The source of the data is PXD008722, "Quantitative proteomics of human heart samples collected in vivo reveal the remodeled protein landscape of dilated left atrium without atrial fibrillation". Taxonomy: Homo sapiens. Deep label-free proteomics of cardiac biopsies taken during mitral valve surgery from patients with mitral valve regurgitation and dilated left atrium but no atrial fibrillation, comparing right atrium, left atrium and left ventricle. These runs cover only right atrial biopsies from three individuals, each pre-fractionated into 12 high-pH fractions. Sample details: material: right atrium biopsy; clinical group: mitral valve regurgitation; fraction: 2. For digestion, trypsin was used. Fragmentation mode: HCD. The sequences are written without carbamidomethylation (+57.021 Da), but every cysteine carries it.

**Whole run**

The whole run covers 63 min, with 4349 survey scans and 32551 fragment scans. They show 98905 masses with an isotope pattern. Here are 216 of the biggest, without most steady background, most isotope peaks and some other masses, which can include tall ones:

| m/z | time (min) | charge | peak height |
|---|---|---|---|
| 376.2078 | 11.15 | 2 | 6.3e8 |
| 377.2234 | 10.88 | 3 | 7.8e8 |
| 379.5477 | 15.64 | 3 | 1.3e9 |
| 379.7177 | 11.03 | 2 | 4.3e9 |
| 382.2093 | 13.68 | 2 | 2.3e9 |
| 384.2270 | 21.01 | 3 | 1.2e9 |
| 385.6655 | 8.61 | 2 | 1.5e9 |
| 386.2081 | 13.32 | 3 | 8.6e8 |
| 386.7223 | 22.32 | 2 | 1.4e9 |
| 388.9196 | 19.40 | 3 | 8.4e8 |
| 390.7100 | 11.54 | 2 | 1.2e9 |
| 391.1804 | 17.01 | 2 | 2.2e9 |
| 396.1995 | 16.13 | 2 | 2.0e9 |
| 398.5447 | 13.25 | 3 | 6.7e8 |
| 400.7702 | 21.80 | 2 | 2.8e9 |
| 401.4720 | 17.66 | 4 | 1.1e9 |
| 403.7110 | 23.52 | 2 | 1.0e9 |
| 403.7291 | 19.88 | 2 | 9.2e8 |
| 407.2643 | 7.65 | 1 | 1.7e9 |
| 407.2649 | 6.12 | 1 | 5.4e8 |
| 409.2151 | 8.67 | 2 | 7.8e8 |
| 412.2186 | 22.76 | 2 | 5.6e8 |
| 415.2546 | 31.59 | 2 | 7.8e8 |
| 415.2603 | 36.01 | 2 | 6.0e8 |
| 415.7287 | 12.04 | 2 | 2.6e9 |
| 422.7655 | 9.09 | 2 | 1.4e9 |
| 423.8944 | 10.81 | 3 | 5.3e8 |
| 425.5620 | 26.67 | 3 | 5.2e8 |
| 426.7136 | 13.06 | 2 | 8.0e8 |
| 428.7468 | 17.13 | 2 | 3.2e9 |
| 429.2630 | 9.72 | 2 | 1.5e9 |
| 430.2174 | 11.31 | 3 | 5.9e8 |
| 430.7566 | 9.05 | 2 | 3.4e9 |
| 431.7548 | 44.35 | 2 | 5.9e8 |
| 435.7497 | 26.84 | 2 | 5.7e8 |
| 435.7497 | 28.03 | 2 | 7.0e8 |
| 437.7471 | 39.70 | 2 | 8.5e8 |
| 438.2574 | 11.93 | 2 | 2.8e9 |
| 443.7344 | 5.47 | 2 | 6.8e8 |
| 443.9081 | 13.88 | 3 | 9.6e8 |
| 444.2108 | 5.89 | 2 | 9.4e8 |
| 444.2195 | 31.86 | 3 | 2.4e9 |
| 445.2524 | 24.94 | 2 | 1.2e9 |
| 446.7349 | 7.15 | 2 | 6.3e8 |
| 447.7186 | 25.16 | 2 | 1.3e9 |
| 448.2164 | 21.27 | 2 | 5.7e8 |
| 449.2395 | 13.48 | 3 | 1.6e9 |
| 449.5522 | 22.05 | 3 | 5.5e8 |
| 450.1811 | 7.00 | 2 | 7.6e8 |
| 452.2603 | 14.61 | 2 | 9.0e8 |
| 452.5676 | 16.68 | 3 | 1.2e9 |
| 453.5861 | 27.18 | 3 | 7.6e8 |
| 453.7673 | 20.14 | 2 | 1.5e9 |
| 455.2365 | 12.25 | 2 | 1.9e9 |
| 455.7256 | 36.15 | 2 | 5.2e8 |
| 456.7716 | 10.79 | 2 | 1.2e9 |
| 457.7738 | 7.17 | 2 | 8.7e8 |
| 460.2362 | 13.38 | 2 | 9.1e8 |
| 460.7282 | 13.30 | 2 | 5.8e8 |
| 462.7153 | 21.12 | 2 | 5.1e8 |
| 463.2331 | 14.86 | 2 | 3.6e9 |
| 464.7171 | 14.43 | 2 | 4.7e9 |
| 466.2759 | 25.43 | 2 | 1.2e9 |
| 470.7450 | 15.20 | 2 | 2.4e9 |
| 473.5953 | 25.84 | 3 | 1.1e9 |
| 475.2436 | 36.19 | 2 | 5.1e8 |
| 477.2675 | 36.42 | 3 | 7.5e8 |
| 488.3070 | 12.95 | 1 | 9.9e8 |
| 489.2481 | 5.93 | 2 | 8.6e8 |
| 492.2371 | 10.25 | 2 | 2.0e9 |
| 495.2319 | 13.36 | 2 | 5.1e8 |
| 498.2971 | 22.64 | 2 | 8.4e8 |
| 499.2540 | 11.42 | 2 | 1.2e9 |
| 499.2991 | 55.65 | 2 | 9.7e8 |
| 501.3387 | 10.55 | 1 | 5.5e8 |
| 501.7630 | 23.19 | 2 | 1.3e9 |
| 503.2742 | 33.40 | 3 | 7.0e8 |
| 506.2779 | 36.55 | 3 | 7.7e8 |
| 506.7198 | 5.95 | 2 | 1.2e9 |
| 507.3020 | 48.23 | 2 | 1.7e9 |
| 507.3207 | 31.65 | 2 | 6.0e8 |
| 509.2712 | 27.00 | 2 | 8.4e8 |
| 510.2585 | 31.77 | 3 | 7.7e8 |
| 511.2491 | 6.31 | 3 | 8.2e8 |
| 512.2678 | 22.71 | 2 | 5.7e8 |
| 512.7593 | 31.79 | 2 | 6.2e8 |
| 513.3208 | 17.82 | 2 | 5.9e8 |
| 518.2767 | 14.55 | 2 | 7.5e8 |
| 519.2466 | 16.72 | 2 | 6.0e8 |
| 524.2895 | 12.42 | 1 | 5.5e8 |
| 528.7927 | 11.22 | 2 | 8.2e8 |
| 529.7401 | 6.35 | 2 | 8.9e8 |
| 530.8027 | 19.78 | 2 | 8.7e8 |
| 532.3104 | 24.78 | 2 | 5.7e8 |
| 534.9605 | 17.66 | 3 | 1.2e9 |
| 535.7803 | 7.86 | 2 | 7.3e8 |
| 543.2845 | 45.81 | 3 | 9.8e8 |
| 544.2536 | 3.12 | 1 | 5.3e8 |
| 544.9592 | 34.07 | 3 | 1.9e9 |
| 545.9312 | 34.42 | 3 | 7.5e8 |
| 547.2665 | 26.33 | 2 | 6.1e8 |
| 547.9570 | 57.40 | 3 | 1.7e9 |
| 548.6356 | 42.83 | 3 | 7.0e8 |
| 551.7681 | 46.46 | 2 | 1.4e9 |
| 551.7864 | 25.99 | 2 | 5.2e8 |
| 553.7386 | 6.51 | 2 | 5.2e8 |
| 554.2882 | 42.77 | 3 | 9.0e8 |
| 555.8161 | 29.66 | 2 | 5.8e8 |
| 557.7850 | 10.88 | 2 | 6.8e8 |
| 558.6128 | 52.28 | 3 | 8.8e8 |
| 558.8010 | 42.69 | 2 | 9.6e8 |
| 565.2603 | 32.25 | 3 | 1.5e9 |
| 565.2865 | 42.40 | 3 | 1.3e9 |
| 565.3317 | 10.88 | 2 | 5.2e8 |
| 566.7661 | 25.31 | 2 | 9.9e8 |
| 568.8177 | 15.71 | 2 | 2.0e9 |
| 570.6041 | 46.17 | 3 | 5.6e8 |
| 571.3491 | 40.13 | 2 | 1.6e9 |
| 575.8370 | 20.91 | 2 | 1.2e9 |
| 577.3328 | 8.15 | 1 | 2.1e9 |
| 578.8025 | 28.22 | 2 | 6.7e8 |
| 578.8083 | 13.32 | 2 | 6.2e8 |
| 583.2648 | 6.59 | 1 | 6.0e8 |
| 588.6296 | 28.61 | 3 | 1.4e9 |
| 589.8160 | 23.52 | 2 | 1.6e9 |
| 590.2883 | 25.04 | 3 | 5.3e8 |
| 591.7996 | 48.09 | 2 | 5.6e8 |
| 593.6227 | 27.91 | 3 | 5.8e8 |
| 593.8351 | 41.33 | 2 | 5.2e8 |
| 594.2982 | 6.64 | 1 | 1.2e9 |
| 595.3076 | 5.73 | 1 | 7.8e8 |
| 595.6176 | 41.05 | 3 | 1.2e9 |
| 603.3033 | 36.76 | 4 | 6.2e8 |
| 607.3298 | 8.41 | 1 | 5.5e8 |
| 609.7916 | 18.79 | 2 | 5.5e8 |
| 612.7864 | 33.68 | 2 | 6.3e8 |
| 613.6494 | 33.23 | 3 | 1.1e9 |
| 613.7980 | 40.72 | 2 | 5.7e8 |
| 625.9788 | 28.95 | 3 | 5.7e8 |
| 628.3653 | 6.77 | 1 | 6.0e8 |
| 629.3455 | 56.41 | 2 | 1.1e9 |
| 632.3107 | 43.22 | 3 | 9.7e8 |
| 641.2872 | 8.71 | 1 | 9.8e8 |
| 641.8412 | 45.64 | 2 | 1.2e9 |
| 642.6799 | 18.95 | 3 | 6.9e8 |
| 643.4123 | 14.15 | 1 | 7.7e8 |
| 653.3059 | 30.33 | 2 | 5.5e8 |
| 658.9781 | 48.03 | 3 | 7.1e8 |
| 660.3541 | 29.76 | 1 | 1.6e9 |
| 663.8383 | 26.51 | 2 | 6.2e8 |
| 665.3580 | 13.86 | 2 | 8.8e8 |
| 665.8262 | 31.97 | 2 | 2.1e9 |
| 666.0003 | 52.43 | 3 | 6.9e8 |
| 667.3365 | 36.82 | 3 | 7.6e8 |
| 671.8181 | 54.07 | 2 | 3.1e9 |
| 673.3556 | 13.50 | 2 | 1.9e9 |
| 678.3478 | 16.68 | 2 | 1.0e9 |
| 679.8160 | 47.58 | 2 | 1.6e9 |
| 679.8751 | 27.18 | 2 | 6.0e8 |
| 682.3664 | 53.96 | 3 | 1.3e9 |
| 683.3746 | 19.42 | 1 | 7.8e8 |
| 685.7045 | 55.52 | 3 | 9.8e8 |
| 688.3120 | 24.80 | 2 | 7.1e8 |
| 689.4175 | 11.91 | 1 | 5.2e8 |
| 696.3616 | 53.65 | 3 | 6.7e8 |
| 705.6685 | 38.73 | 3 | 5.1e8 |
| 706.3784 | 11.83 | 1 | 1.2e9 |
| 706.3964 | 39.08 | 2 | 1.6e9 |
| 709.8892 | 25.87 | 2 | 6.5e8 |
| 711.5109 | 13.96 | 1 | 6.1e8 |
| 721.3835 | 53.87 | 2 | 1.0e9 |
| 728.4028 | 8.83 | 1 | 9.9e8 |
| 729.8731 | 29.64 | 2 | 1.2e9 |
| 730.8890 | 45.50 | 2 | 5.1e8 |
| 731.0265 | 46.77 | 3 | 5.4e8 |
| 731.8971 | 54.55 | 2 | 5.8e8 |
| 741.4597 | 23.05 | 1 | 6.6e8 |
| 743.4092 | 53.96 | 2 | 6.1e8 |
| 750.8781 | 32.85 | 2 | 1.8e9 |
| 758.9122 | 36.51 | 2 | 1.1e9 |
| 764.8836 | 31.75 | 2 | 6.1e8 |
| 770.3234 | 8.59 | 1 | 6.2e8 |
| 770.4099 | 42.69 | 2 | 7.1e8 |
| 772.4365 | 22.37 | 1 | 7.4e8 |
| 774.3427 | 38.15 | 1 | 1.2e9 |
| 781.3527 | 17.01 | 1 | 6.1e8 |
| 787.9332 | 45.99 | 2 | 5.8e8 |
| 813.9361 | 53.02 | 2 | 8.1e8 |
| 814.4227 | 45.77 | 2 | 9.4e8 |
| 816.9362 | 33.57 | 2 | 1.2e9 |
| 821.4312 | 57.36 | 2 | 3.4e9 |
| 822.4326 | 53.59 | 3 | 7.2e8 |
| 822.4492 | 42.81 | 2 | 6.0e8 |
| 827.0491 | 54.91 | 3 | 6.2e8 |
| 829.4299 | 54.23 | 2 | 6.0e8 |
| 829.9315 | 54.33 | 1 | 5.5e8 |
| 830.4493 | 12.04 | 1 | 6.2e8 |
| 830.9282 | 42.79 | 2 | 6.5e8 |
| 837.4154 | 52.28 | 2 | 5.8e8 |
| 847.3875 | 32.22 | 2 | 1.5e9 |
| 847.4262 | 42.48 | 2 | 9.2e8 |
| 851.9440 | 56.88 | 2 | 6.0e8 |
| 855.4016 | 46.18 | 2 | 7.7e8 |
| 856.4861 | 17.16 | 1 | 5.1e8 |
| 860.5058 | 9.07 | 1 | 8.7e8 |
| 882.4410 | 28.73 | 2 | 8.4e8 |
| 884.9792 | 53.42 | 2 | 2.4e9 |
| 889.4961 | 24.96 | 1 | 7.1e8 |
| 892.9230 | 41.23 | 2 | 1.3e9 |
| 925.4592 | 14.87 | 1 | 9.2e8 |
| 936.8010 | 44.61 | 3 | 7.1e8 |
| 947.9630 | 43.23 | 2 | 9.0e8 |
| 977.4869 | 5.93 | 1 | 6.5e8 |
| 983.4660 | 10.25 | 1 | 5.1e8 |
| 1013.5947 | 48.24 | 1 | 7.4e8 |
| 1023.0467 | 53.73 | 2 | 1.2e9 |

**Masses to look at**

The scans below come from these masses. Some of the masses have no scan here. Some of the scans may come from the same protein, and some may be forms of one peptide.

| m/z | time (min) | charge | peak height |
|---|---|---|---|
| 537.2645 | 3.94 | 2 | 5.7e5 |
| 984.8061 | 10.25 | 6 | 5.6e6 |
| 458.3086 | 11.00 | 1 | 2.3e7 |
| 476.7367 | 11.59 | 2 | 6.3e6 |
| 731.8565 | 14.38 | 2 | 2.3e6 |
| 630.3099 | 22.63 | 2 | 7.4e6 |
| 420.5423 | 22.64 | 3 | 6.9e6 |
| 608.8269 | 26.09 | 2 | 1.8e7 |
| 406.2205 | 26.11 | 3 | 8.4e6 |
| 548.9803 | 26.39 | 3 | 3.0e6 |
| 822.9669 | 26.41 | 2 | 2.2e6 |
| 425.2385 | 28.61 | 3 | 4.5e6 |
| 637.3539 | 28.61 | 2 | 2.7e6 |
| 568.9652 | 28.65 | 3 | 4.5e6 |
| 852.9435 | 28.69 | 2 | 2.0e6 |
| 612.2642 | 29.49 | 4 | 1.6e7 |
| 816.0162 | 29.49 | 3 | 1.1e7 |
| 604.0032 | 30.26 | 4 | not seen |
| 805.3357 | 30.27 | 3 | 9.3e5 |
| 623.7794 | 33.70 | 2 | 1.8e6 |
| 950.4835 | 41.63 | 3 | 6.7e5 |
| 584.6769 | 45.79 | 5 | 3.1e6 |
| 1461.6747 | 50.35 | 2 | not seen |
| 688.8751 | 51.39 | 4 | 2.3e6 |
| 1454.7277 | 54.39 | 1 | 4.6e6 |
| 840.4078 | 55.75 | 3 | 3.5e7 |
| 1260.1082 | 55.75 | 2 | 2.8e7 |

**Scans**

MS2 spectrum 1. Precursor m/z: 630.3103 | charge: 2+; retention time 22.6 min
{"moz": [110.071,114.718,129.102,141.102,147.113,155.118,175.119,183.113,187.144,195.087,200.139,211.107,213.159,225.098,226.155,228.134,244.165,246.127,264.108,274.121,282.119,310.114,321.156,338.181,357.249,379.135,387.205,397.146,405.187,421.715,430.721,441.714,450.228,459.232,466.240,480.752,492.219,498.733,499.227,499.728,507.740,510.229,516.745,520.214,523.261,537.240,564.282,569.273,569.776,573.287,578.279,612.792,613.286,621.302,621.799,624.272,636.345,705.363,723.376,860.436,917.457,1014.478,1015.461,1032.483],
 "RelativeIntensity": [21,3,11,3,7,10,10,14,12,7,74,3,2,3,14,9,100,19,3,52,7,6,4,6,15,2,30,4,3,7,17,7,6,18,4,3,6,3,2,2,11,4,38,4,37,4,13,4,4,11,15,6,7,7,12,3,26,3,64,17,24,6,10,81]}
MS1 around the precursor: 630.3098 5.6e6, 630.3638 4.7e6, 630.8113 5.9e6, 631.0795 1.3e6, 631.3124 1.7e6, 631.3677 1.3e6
Rank 1: NLN(+0.98)GHSIGQYR, confident, 99%
Peak labels: 1032.483: y9, 200.139: a2, 723.376: y6, 516.745: y9++, 523.261: y4, 636.345: y5, 917.457: y8, 110.071: immonium H, 459.232: y8++, 430.721: y7++, 860.436: y7, 564.282: y10-H2O++, 621.799: parent-NH3++, 507.740: y9-H2O++, 573.287: y10++, 175.119: y1, 1015.461: y9-NH3, 228.134: b2, 195.087: int GH, 282.119: int GHS, 421.715: y7-H2O++, 621.302: parent-H2O++, 310.114: int N(+0.98)GH, 338.181: y2, 1014.478: y9-H2O, 450.228: y8-H2O++, 321.156: y2-NH3, 520.214: b5-NH3, 537.240: b5, 397.146: int N(+0.98)GHS, 466.240: y3, 264.108: int GHS-H2O, 225.098: int HS, 624.272: b6, 705.363: y6-H2O, 211.107: b2-NH3

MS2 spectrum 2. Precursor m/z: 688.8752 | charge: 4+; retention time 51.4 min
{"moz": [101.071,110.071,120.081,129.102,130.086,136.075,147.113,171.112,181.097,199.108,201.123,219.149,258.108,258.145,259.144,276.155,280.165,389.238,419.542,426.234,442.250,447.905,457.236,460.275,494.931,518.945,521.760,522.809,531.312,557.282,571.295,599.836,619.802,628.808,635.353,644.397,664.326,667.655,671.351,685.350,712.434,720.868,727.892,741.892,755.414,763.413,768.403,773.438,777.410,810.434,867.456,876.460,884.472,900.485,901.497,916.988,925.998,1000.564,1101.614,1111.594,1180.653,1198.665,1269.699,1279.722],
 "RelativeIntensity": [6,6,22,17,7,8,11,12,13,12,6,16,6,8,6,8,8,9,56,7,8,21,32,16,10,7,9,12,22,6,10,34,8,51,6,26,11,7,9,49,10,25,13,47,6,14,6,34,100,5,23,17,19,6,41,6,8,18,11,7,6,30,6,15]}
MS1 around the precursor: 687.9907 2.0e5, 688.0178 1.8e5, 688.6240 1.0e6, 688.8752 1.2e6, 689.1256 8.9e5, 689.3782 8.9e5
Rank 1: RAAGGGSYKGHVDILAPTVQELAALEK via the M+1 peak, confident, 99%
Peak labels: 777.410: b16++, 419.542: b13+++, 628.808: b13++, 685.350: b14++, 741.892: b15++, 901.497: y8, 773.438: y7, 599.836: y11++, 457.236: b14+++, 1198.665: y11, 644.397: y6, 867.456: b18-H2O++, 531.312: y5, 884.472: y8-NH3, 1000.564: y9, 876.460: b18++, 129.102: y1-H2O, 460.275: y4, 181.097: int PT-H2O, 171.112: int PT-CO, 199.108: int PT, 1101.614: y10, 147.113: y1, 571.295: b12++, 494.931: b15+++, 521.760: b11++, 389.238: y3, 442.250: y8-H2O++, 619.802: b13-H2O++, 136.075: immonium Y, 276.155: y2, 258.145: y2-H2O, 925.998: b19++, 426.234: int PTVQ, 130.086: y1-NH3, 916.988: b19-H2O++, 101.071: immonium Q, 110.071: immonium H, 201.123: int TV, 635.353: y12++, 557.282: b7, 1269.699: y12, 1180.653: y11-H2O, 258.108: int QE, 768.403: b16-H2O++

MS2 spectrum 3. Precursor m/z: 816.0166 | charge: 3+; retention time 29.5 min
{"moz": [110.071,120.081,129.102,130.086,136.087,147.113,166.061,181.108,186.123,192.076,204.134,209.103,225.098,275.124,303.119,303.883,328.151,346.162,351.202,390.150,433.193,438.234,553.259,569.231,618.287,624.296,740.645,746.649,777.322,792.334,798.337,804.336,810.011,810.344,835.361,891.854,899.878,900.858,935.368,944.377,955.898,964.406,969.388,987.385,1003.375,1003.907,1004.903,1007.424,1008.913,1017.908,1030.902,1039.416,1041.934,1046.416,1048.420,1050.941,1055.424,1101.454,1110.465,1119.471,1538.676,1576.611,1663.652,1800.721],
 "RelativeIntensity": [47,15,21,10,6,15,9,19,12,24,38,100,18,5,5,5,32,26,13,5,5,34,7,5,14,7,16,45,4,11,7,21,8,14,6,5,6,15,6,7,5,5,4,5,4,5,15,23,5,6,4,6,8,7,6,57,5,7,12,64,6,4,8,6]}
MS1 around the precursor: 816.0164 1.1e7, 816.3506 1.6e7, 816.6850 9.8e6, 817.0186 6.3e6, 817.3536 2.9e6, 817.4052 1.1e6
Rank 1: AHHSSQEMSSEYREYADSFGK, confident, 99%
Peak labels: 209.103: b2, 1119.471: y19++, 1050.941: y18++, 110.071: immonium H, 746.649: y19+++, 204.134: y2, 438.234: y4, 328.151: b3-H2O, 346.162: b3, 1007.424: y17++, 129.102: y1-H2O, 181.108: a2, 225.098: int HS, 120.081: immonium F, 147.113: y1, 1004.903: b17++, 618.287: y10++, 810.344: parent-NH3+++, 351.202: y3, 1110.465: y19-H2O++, 186.123: y2-H2O, 792.334: y20+++, 130.086: y1-NH3, 810.011: parent-H2O+++, 1041.934: y18-H2O++, 553.259: y5, 624.296: y6, 1039.416: b18-H2O++, 899.878: y15++, 835.361: y14++, 1048.420: b18++, 1538.676: y13, 275.124: int HH, 433.193: b4, 777.322: b7

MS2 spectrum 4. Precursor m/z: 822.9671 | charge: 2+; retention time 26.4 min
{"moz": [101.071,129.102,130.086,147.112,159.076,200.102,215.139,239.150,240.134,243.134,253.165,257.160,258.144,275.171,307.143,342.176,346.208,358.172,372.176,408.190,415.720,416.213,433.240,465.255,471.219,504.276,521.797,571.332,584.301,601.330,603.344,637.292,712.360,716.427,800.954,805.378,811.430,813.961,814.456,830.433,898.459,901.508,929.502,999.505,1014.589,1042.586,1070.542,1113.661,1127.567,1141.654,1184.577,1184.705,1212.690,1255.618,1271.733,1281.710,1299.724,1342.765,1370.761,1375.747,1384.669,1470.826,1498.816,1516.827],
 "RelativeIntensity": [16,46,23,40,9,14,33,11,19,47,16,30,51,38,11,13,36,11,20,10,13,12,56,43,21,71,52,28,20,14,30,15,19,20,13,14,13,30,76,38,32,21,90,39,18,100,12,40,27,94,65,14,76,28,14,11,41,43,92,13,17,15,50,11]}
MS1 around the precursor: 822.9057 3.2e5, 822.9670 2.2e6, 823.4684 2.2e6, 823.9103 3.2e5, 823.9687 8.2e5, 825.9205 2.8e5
Rank 1: IRTTETQVLVASAQK, confident, 99%
Peak labels: 1042.586: b9, 1141.654: b10, 1370.761: b13, 929.502: b8, 1212.690: b11, 814.456: parent-NH3++, 504.276: y5, 433.240: y4, 521.797: b9++, 258.144: y2-NH3, 1498.816: b14, 129.102: y1-H2O, 465.255: b8++, 1342.765: a13, 1299.724: b12, 1113.661: a10, 147.112: y1, 830.433: b7, 275.171: y2, 346.208: y3, 813.961: parent-H2O++, 603.344: y6, 257.160: y2-H2O, 571.332: b10++, 130.086: y1-NH3, 901.508: a8, 584.301: b5-NH3, 716.427: y7, 1014.589: a9, 253.165: b2-NH3, 101.071: immonium Q, 1470.826: a14, 200.102: int AQ, 1184.705: a11, 601.330: b5, 1271.733: a12, 415.720: b7++, 1375.747: y13, 416.213: y4-NH3, 1281.710: b12-H2O, 358.172: int ASAQ, 159.076: int AS

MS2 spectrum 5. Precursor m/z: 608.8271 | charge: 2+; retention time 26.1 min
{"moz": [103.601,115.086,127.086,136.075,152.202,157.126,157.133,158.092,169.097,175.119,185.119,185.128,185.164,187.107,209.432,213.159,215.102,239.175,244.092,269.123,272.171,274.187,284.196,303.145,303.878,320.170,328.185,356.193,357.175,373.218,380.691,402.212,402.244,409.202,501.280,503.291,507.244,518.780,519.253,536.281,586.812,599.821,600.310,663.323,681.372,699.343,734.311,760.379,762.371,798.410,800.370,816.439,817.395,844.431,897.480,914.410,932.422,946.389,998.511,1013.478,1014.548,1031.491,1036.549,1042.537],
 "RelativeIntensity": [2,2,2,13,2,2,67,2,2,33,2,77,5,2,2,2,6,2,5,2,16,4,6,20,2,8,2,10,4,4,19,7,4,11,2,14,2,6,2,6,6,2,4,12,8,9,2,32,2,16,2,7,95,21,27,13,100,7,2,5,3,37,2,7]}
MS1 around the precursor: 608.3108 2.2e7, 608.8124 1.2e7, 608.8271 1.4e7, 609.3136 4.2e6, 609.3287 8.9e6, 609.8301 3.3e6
Rank 1: YRVVYYPTR, confident, 99%
Peak labels: 175.119: y1, 897.480: y7, 844.431: b6, 303.145: b2-NH3, 798.410: y6, 136.075: immonium Y, 356.193: y3-NH3, 699.343: y5, 320.170: b2, 681.372: b5, 816.439: a6, 1042.537: b8, 402.212: b3-NH3, 536.281: y4, 518.780: y8-NH3++, 373.218: y3, 600.310: parent-NH3++, 599.821: parent-H2O++, 1036.549: y8-NH3, 158.092: y1-NH3, 519.253: y4-NH3, 501.280: b4-NH3
Probably co-isolated: ALVDGPCTQVR/2 at m/z 608.31, with 185.128: b2, 274.187: y2, 284.196: b3, 402.244: y3, 503.291: y4, 663.323: y5, 760.379: y6, 817.395: y7, 932.422: y8, 1031.491: y9

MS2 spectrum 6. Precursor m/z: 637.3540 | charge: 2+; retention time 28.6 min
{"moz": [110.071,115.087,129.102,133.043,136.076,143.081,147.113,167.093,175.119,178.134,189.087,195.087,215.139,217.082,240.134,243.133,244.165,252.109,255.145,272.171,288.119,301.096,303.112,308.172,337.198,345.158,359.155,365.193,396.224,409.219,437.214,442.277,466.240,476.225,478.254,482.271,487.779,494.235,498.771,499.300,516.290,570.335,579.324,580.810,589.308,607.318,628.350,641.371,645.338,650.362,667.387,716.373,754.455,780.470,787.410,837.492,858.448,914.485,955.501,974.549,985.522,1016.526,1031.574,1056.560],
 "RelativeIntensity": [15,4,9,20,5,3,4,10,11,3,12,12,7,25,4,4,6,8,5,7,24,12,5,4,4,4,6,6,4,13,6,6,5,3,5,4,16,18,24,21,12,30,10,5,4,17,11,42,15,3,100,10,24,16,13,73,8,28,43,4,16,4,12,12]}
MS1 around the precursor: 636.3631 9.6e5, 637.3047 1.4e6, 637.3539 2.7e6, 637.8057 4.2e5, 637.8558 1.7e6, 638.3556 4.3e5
Rank 1: LEGHGLPANLPR, confident, 99%
Peak labels: 667.387: y6, 837.492: y8, 570.335: y5, 499.300: y4, 494.235: b5, 607.318: b6, 487.779: y9++, 780.470: y7, 110.071: immonium H, 409.219: a4, 195.087: int GH, 1031.574: y10, 516.290: y10++, 628.350: parent-H2O++, 175.119: y1, 579.324: a6, 167.093: int GH-CO, 252.109: int GHG, 272.171: y2, 215.139: a2, 365.193: int GHGL, 437.214: b4, 466.240: a5, 580.810: y11++, 255.145: y2-NH3, 482.271: y4-NH3, 974.549: y9, 308.172: int HGL, 589.308: b6-H2O, 243.133: b2, 396.224: int LPAN, 476.225: b5-H2O, 650.362: y6-NH3
Probably co-isolated: SEAACLAAGPGIR/2 at m/z 636.82, with 217.082: b2, 288.119: b3, 359.155: b4, 442.277: y4, 641.371: y7, 754.455: y8, 914.485: y9, 985.522: y10, 1056.560: y11

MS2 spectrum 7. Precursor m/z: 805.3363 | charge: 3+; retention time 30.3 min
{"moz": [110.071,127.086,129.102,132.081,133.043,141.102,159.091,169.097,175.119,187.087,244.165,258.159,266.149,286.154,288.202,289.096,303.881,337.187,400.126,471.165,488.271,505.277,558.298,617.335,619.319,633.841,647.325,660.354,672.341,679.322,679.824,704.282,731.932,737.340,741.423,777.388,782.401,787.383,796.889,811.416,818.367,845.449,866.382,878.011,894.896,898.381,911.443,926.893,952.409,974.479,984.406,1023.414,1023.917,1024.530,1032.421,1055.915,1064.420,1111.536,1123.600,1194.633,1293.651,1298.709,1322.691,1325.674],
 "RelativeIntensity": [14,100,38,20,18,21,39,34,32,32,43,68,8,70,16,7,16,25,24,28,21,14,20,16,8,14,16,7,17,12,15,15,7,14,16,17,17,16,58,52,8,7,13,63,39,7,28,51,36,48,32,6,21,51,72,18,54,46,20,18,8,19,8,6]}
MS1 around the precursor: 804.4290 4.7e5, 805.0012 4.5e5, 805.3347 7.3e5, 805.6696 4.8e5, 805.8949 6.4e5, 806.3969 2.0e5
Rank 1: VWCDGCYDM(+15.99)VHYGHSNQLR via the M+1 peak, confident, 99%
Peak labels: 1032.421: y17-CH4SO++, 286.154: b2, 258.159: a2, 1064.420: y17++, 811.416: y7, 926.893: y15++, 974.479: y8, 1111.536: y9, 159.091: immonium W, 894.896: y15-CH4SO++, 952.409: y16-CH4SO++, 984.406: y16++, 175.119: y1, 1055.915: y17-NH3++, 133.043: immonium C(cam), 288.202: y2, 647.325: y11-CH4SO++, 617.335: y5, 679.824: y11++ isotope, 110.071: immonium H, 866.382: y14-CH4SO++, 679.322: y11++, 818.367: y13++, 898.381: y14++

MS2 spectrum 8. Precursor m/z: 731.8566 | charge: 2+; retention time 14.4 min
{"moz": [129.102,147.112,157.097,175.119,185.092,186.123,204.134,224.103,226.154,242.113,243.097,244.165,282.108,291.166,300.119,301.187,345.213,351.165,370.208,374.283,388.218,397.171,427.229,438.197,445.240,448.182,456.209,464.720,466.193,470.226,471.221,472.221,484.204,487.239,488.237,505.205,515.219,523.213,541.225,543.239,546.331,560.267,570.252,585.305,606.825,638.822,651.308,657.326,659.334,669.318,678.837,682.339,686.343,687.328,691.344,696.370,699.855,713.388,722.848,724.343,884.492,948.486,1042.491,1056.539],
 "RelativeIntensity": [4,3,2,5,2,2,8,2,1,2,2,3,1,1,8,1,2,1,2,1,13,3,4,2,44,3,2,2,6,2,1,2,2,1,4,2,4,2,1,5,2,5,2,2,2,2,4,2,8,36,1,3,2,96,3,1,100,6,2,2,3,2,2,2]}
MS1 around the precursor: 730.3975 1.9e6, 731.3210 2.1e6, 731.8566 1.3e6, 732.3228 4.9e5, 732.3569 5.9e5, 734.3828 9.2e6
Rank 1: GERGDLQSQAM(+15.99)VR, probable, 90%
Peak labels: 699.855: parent-CH4SO++, 175.119: y1, 515.219: b5, 884.492: y8-CH4SO, 606.825: y11-CH4SO++, 1056.539: y10-CH4SO, 722.848: parent-H2O++, 948.486: y8, 1042.491: b10, 638.822: y11++

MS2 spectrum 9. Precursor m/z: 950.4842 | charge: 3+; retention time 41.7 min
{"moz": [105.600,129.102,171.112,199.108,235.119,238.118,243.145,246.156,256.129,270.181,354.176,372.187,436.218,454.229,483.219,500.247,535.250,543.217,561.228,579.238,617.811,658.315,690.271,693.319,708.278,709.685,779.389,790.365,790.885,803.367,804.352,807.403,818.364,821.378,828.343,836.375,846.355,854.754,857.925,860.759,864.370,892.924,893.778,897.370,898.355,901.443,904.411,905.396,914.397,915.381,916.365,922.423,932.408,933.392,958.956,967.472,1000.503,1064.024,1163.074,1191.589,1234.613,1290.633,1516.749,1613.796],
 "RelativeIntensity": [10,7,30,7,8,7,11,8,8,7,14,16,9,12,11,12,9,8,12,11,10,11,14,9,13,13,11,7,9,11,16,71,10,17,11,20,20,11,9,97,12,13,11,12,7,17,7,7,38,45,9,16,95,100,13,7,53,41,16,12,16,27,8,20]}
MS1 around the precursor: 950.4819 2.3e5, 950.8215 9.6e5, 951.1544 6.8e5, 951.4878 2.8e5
Rank 1: VAVPTGPTPLDSTPPGGAPHPLTGQEEAR, confident, 99%
Peak labels: 860.759: y26+++, 807.403: y16++, 1000.503: y9, 1064.024: y21++, 171.112: b2, 1290.633: y26++, 1613.796: y16, 901.443: y18++, 1234.613: y11, 1163.074: y23++, 958.956: y19++, 892.924: y18-NH3++, 454.229: int PTGPT, 1191.589: y24++, 893.778: y27+++, 617.811: y11++, 857.925: y17++, 246.156: y2, 1516.749: y15, 256.129: int PTG, 238.118: int PTG-H2O, 270.181: b3, 790.365: y7

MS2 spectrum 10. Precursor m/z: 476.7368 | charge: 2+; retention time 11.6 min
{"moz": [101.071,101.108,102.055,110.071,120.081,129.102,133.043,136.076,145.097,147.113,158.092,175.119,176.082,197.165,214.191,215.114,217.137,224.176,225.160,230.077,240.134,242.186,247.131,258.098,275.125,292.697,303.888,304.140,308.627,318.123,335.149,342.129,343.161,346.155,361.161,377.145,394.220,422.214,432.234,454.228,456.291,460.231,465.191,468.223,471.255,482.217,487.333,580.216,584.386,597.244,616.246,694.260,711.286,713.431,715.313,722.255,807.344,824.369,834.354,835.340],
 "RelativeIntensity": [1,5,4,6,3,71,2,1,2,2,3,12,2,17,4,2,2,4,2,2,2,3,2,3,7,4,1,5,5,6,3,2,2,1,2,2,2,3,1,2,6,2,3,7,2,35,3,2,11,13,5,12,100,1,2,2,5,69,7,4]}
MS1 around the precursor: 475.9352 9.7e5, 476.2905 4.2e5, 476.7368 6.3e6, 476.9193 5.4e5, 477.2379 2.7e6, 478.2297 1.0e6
Rank 1: KINDFCR, confident, 99%
Peak labels: 711.286: y5, 824.369: y6, 482.217: y3, 597.244: y4, 694.260: y5-NH3, 175.119: y1, 468.223: parent-NH3++, 318.123: y2-NH3, 101.108: a1, 807.344: y6-NH3, 214.191: a2, 224.176: b2-H2O, 158.092: y1-NH3, 465.191: y3-NH3, 242.186: b2, 335.149: y2, 120.081: immonium F, 471.255: b4, 454.228: b4-NH3, 377.145: int NDF, 225.160: b2-NH3, 343.161: int IND, 133.043: immonium C(cam), 230.077: int ND, 580.216: y4-NH3
Probably co-isolated: HHPEDVEPALRK/3 at m/z 476.58, with 147.113: y1, 275.125: b2, 487.333: y4, 584.386: y5, 616.246: b5, 713.431: y6, 715.313: b6

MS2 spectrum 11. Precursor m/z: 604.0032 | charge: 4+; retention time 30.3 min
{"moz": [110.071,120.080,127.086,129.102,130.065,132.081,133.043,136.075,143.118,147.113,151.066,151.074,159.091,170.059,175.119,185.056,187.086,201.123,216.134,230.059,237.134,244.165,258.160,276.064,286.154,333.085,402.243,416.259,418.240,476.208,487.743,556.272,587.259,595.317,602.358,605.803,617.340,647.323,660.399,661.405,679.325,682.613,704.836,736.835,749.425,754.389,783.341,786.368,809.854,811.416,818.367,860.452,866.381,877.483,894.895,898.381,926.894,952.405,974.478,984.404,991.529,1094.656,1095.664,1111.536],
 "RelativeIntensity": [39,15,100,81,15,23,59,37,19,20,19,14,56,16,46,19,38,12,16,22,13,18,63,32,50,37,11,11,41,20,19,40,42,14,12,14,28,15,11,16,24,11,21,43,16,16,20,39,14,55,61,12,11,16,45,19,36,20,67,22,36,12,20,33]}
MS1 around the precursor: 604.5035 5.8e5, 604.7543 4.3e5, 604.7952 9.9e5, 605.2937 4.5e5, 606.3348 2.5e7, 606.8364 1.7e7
Rank 1: VWCDGCYDM(+15.99)VHYGHSNQLR, confident, 99%
Peak labels: 974.478: y8, 258.160: a2, 818.367: y13++, 133.043: immonium C(cam), 159.091: immonium W, 811.416: y7, 286.154: b2, 175.119: y1, 894.895: y15-CH4SO++, 736.835: y12++, 556.272: y9++, 110.071: immonium H, 786.368: y13-CH4SO++, 136.075: immonium Y, 333.085: int CDG, 926.894: y15++, 1111.536: y9, 276.064: int CD, 617.340: y5, 679.325: y11++, 984.404: y16++, 704.836: y12-CH4SO++, 952.405: y16-CH4SO++, 898.381: y14++, 487.743: y8++, 754.389: y6, 647.323: y11-CH4SO++, 605.803: y10++, 809.854: y13-NH3++, 237.134: int VH, 866.381: y14-CH4SO++, 416.259: y3

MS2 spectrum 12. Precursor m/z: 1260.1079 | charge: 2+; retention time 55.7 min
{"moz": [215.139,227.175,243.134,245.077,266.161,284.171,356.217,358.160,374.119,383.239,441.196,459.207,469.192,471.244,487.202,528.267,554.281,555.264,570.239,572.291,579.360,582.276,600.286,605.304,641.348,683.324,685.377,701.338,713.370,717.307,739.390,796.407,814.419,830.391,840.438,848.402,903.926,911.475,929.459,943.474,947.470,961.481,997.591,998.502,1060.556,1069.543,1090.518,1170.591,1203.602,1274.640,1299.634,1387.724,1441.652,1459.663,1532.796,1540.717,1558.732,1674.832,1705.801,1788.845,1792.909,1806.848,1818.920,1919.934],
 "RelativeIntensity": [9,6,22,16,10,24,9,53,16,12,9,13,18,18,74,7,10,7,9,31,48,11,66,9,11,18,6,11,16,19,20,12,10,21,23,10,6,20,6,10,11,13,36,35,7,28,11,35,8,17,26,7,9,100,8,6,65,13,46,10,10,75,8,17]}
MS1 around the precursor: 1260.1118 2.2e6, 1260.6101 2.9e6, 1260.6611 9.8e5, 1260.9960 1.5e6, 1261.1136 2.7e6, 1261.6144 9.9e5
Rank 1: IEDELITFVCETASATCPVVHK, confident, 99%
Peak labels: 1459.663: y13, 1806.848: y16, 487.202: b4, 600.286: b5, 1558.732: y14, 358.160: b3, 579.360: y5, 1705.801: y15, 998.502: y9, 1170.591: y11, 572.291: a5, 1069.543: y10, 1299.634: y12, 284.171: y2, 840.438: y7, 243.134: b2, 911.475: y8, 739.390: y6, 471.244: int DELI, 469.192: b4-H2O, 1919.934: y17, 713.370: b6, 374.119: int EDE, 245.077: int ED, 459.207: a4, 961.481: b8, 796.407: b7-H2O, 383.239: y3, 582.276: b5-H2O, 814.419: b7, 943.474: b8-H2O, 266.161: y2-H2O, 1788.845: y16-H2O, 215.139: a2, 356.217: int ELI, 1441.652: y13-H2O, 1060.556: b9, 685.377: a6, 227.175: int LI, 1540.717: y14-H2O, 903.926: y16++

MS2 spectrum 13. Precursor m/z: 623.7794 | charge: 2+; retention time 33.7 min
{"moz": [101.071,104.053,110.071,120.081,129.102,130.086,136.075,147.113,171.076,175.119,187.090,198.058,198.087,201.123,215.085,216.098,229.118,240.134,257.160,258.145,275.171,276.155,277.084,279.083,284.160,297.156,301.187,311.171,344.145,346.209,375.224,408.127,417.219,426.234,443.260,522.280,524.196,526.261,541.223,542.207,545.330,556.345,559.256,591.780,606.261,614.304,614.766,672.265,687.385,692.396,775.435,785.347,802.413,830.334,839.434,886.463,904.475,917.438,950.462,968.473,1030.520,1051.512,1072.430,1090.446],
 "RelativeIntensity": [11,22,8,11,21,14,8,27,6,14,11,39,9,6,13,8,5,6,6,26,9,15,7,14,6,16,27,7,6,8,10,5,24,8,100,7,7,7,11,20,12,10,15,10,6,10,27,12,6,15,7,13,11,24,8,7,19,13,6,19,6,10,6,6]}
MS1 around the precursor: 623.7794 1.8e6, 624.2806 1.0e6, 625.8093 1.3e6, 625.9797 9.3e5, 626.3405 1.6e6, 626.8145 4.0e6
Rank 1: MM(+15.99)EM(+15.99)FGLVEK, possible, 55%; or M(+15.99)MEM(+15.99)FGLVEK, possible, 45%
Peak labels (top candidate): 147.113: y1, 258.145: y2-H2O, 104.053: immonium M, 129.102: y1-H2O, 968.473: y8, 904.475: y8-CH4SO, 276.155: y2, 692.396: y6, 130.086: y1-NH3, 279.083: b2, 215.085: b2-CH4SO, 545.330: y5, 120.081: immonium F, 375.224: y3, 1051.512: y9-CH4SO, 591.780: parent-CH4SO++, 839.434: y7, 775.435: y7-CH4SO, 950.462: y8-H2O, 408.127: b3

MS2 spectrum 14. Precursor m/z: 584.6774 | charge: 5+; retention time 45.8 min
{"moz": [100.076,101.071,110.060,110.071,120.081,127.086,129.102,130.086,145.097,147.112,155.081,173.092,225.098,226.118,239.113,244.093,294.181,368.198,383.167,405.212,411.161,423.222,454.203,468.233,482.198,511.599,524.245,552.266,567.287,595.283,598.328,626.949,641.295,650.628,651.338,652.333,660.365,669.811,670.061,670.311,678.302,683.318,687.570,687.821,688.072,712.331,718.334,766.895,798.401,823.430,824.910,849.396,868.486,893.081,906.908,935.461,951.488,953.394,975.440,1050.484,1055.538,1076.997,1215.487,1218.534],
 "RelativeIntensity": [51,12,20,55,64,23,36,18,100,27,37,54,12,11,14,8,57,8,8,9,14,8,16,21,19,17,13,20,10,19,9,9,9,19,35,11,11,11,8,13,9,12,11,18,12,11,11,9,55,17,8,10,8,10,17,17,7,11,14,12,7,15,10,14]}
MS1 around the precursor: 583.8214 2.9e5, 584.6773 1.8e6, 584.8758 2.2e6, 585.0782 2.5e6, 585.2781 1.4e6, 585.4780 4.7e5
Rank 1: ATAGDTHLGGEDFDNRLVS(+27.99)HFVEEFK, possible, 40%
Peak labels: 145.097: a2, 120.081: immonium F, 294.181: y2, 110.071: immonium H, 798.401: y6, 173.092: b2, 155.081: b2-H2O, 129.102: y1-H2O, 651.338: y5, 147.112: y1, 468.233: y7++, 552.266: y4, 130.086: y1-NH3, 935.461: y7, 511.599: y12+++, 1076.997: y18++, 239.113: int TH, 411.161: int GDTH, 1050.484: y8, 226.118: b3-H2O, 718.334: y18+++, 405.212: y3-H2O, 766.895: y12++, 244.093: int AGD, 423.222: y3

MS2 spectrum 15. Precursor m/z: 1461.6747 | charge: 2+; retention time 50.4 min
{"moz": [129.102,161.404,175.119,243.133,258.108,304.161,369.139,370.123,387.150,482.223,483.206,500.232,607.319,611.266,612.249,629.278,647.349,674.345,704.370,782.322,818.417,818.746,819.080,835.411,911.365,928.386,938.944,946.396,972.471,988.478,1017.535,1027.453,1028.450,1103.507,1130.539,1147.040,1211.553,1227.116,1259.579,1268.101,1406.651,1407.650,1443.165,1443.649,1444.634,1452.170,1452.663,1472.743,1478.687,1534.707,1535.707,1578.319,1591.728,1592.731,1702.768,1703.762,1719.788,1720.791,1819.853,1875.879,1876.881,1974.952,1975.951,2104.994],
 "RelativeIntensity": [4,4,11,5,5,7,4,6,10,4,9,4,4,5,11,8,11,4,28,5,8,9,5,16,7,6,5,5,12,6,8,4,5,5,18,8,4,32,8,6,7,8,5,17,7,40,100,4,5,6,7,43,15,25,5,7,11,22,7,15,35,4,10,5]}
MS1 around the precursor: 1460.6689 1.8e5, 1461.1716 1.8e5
Rank 1: QEELESTEVGVQ(+0.98)GGAFEGTHMGPFVER via the M+1 peak, probable, 85%; or QEELESTEVGVQGGAFEGTHMGPFVER via the M+2 peak, unlikely, 5%
Peak labels (top candidate): 1452.663: parent-NH3++, 1452.170: parent-H2O++, 1876.881: y18, 704.370: y6, 1592.731: y15 isotope, 1720.791: y16, 1130.539: y10, 835.411: y7, 1591.728: y15, 972.471: y8, 647.349: y5, 175.119: y1, 612.249: b5-NH3, 1975.951: y19, 387.150: b3, 483.206: b4-NH3, 1407.650: y12 isotope, 1147.040: y22++, 1259.579: y11, 629.278: b5, 1703.762: y16-NH3, 1819.853: y17, 1406.651: y12, 1535.707: y14 isotope, 304.161: y2, 1444.634: b14, 928.386: b8-H2O, 370.123: b3-NH3, 988.478: y19++, 1268.101: y24++, 1534.707: y14, 1702.768: y16-H2O, 1103.507: y21++, 611.266: b5-H2O, 2104.994: y20, 243.133: int EL, 938.944: y18++, 258.108: b2, 946.396: b8, 1028.450: b9-NH3, 500.232: b4, 1211.553: y23++, 1027.453: b9-H2O, 482.223: b4-H2O, 369.139: b3-H2O

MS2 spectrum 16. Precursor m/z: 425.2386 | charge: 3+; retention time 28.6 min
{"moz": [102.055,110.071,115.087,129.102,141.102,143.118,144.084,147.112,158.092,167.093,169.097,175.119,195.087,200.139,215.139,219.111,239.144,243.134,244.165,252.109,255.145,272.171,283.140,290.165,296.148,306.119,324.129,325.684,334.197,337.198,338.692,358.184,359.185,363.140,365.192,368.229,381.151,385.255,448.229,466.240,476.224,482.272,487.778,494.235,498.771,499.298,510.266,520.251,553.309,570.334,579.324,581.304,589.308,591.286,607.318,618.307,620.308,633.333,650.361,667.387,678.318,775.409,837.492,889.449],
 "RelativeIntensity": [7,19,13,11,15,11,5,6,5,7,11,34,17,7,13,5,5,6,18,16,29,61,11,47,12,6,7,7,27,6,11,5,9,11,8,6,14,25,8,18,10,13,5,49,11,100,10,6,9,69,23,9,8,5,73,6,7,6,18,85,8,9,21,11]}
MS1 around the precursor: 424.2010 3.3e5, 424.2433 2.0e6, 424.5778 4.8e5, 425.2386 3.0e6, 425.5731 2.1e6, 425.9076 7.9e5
Same neutral mass as scan 6, in a different charge state and at about the same time. The peaks in common include that scan's b6, y1, y2, y4, y5, y6, y8 and y9++.
Rank 1: LEGHGLPANLPR, confident, 99%
Peak labels: 499.298: y4, 667.387: y6, 607.318: b6, 570.334: y5, 272.171: y2, 494.235: b5, 175.119: y1, 255.145: y2-NH3, 334.197: y6++, 385.255: y3, 579.324: a6, 837.492: y8, 110.071: immonium H, 650.361: y6-NH3, 466.240: a5, 195.087: int GH, 252.109: int GHG, 141.102: int PA-CO, 381.151: int EGHG, 215.139: a2, 482.272: y4-NH3, 889.449: b9, 169.097: int PA, 283.140: int PAN, 476.224: b5-H2O, 775.409: b8, 553.309: y5-NH3, 589.308: b6-H2O, 365.192: int GHGL, 325.684: y6-NH3++, 324.129: int EGH, 102.055: immonium E, 167.093: int GH-CO, 306.119: int EGH-H2O, 243.134: b2, 368.229: y3-NH3, 487.778: y9++, 219.111: b4++, 158.092: y1-NH3

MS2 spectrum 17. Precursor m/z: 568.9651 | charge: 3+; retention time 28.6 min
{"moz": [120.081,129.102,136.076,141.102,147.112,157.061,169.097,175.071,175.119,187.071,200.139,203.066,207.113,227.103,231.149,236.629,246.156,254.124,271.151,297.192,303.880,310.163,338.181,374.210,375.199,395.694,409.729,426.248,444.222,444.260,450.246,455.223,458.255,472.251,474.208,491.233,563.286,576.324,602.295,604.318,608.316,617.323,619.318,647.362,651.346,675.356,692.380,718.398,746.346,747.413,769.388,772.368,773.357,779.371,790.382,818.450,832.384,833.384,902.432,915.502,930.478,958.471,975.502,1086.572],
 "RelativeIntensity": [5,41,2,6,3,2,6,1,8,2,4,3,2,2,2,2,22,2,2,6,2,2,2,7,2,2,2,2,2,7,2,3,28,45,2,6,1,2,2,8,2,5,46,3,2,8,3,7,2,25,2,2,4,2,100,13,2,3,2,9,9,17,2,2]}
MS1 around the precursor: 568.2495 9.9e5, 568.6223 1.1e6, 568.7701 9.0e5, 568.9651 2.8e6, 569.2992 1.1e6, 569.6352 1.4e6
Rank 1: NRGYLADPAKFPEAR, confident, 99%
Peak labels: 790.382: b7, 619.318: y5, 472.251: y4, 458.255: y8++, 747.413: y6, 246.156: y2, 958.471: b9, 818.450: y7, 915.502: y8, 930.478: a9, 675.356: b6, 175.119: y1, 604.318: b5, 374.210: y6++, 444.260: int PAKF, 297.192: int PAK, 141.102: int PA-CO, 169.097: int PA, 491.233: b4, 120.081: immonium F, 617.323: b11++, 200.139: int AK, 773.357: b7-NH3, 647.362: a6, 455.223: y4-NH3, 271.151: b2, 1086.572: b10, 375.199: y3, 409.729: y7++, 395.694: b7++, 187.071: int AD, 772.368: b7-H2O, 254.124: b2-NH3, 602.295: y5-NH3, 608.316: b11-H2O++, 236.629: y4++, 576.324: a5, 310.163: y5++, 474.208: b4-NH3, 227.103: int PE, 338.181: b6++, 136.076: immonium Y, 444.222: b8++, 563.286: parent-NH3+++

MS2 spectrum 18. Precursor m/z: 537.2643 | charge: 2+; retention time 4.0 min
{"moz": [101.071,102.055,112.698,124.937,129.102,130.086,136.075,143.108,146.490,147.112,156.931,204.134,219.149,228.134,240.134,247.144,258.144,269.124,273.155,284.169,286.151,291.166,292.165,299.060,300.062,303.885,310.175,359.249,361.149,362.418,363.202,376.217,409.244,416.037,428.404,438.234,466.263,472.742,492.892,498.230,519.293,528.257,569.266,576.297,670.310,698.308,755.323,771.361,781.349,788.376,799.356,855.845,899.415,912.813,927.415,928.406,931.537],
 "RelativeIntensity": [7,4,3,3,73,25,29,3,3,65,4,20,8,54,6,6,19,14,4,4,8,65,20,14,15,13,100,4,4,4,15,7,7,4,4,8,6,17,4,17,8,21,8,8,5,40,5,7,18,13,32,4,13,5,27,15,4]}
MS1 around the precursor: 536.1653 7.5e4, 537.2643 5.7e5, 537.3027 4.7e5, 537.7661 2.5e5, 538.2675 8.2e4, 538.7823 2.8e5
Rank 1: ERPDAETQK, confident, 99%
Peak labels: 129.102: y1-H2O, 147.112: y1, 698.308: b6, 799.356: b7, 927.415: b8, 130.086: y1-NH3, 528.257: parent-H2O++, 258.144: y2-NH3, 781.349: b7-H2O, 472.742: y8++, 498.230: b4, 269.124: b2-NH3, 788.376: y7, 899.415: a8, 576.297: y5, 569.266: b5, 286.151: b2, 771.361: a7, 376.217: y3, 101.071: immonium Q, 670.310: a6, 102.055: a1

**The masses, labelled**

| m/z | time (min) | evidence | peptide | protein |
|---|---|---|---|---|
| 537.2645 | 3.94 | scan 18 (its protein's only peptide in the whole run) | ERPDAETQK | USP4 (rests on one peptide) |
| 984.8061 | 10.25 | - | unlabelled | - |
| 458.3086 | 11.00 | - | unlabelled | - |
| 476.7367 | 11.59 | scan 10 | KINDFCR | UBA6 |
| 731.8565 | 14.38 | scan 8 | GERGDLQSQAM(+15.99)VR | COL14A1 |
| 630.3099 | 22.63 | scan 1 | NLN(+0.98)GHSIGQYR | METAP2 |
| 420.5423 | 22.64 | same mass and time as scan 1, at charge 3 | NLN(+0.98)GHSIGQYR | METAP2 |
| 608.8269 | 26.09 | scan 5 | YRVVYYPTR | COL14A1 |
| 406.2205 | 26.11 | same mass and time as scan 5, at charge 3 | YRVVYYPTR | COL14A1 |
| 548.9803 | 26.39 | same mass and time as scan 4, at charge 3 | IRTTETQVLVASAQK | HARS1 |
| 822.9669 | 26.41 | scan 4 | IRTTETQVLVASAQK | HARS1 |
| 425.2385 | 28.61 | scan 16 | LEGHGLPANLPR | EHD2 |
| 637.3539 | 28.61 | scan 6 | LEGHGLPANLPR | EHD2 |
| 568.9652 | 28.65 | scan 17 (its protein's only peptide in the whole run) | NRGYLADPAKFPEAR | MRPL15 (rests on one peptide) |
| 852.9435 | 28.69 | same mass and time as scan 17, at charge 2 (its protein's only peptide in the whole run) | NRGYLADPAKFPEAR | MRPL15 (rests on one peptide) |
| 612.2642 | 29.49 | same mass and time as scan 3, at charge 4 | AHHSSQEMSSEYREYADSFGK | PCYT2 |
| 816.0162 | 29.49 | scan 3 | AHHSSQEMSSEYREYADSFGK | PCYT2 |
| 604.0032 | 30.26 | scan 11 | VWCDGCYDM(+15.99)VHYGHSNQLR | PCYT2 |
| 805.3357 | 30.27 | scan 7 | VWCDGCYDM(+15.99)VHYGHSNQLR via the M+1 peak | PCYT2 |
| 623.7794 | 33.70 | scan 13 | MM(+15.99)EM(+15.99)FGLVEK (site uncertain) | COL14A1 |
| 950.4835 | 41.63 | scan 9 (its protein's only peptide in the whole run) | VAVPTGPTPLDSTPPGGAPHPLTGQEEAR | USP19 (or a close relative) (rests on one peptide) |
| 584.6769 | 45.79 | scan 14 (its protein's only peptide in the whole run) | ATAGDTHLGGEDFDNRLVS(+27.99)HFVEEFK (only a guess) | HSPA1L, if the peptide is right (rests on one peptide) |
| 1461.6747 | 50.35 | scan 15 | QEELESTEVGVQ(+0.98)GGAFEGTHMGPFVER via the M+1 peak | EHD2 |
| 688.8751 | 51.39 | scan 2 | RAAGGGSYKGHVDILAPTVQELAALEK via the M+1 peak | DDX1 |
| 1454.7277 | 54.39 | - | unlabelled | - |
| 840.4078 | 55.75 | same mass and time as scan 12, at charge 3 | IEDELITFVCETASATCPVVHK | COL14A1 |
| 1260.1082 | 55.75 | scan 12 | IEDELITFVCETASATCPVVHK | COL14A1 |

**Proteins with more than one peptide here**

- Scans 3, 7 and 11: 2 peptides of Ethanolamine-phosphate cytidylyltransferase (PCYT2, Q99447). These scans cover residues 25-43 and 159-179 of its 389 residues.
- Scans 5, 8, 12 and 13: 4 peptides of Collagen alpha-1(XIV) chain (COL14A1, Q05707). These scans cover residues 383-391, 1201-1222, 1232-1241 and 1605-1617 of its 1796 residues.
- Scans 6, 15 and 16: 2 peptides of EH domain-containing protein 2 (EHD2, Q9NZN4). These scans cover residues 399-425 and 517-528 of its 543 residues.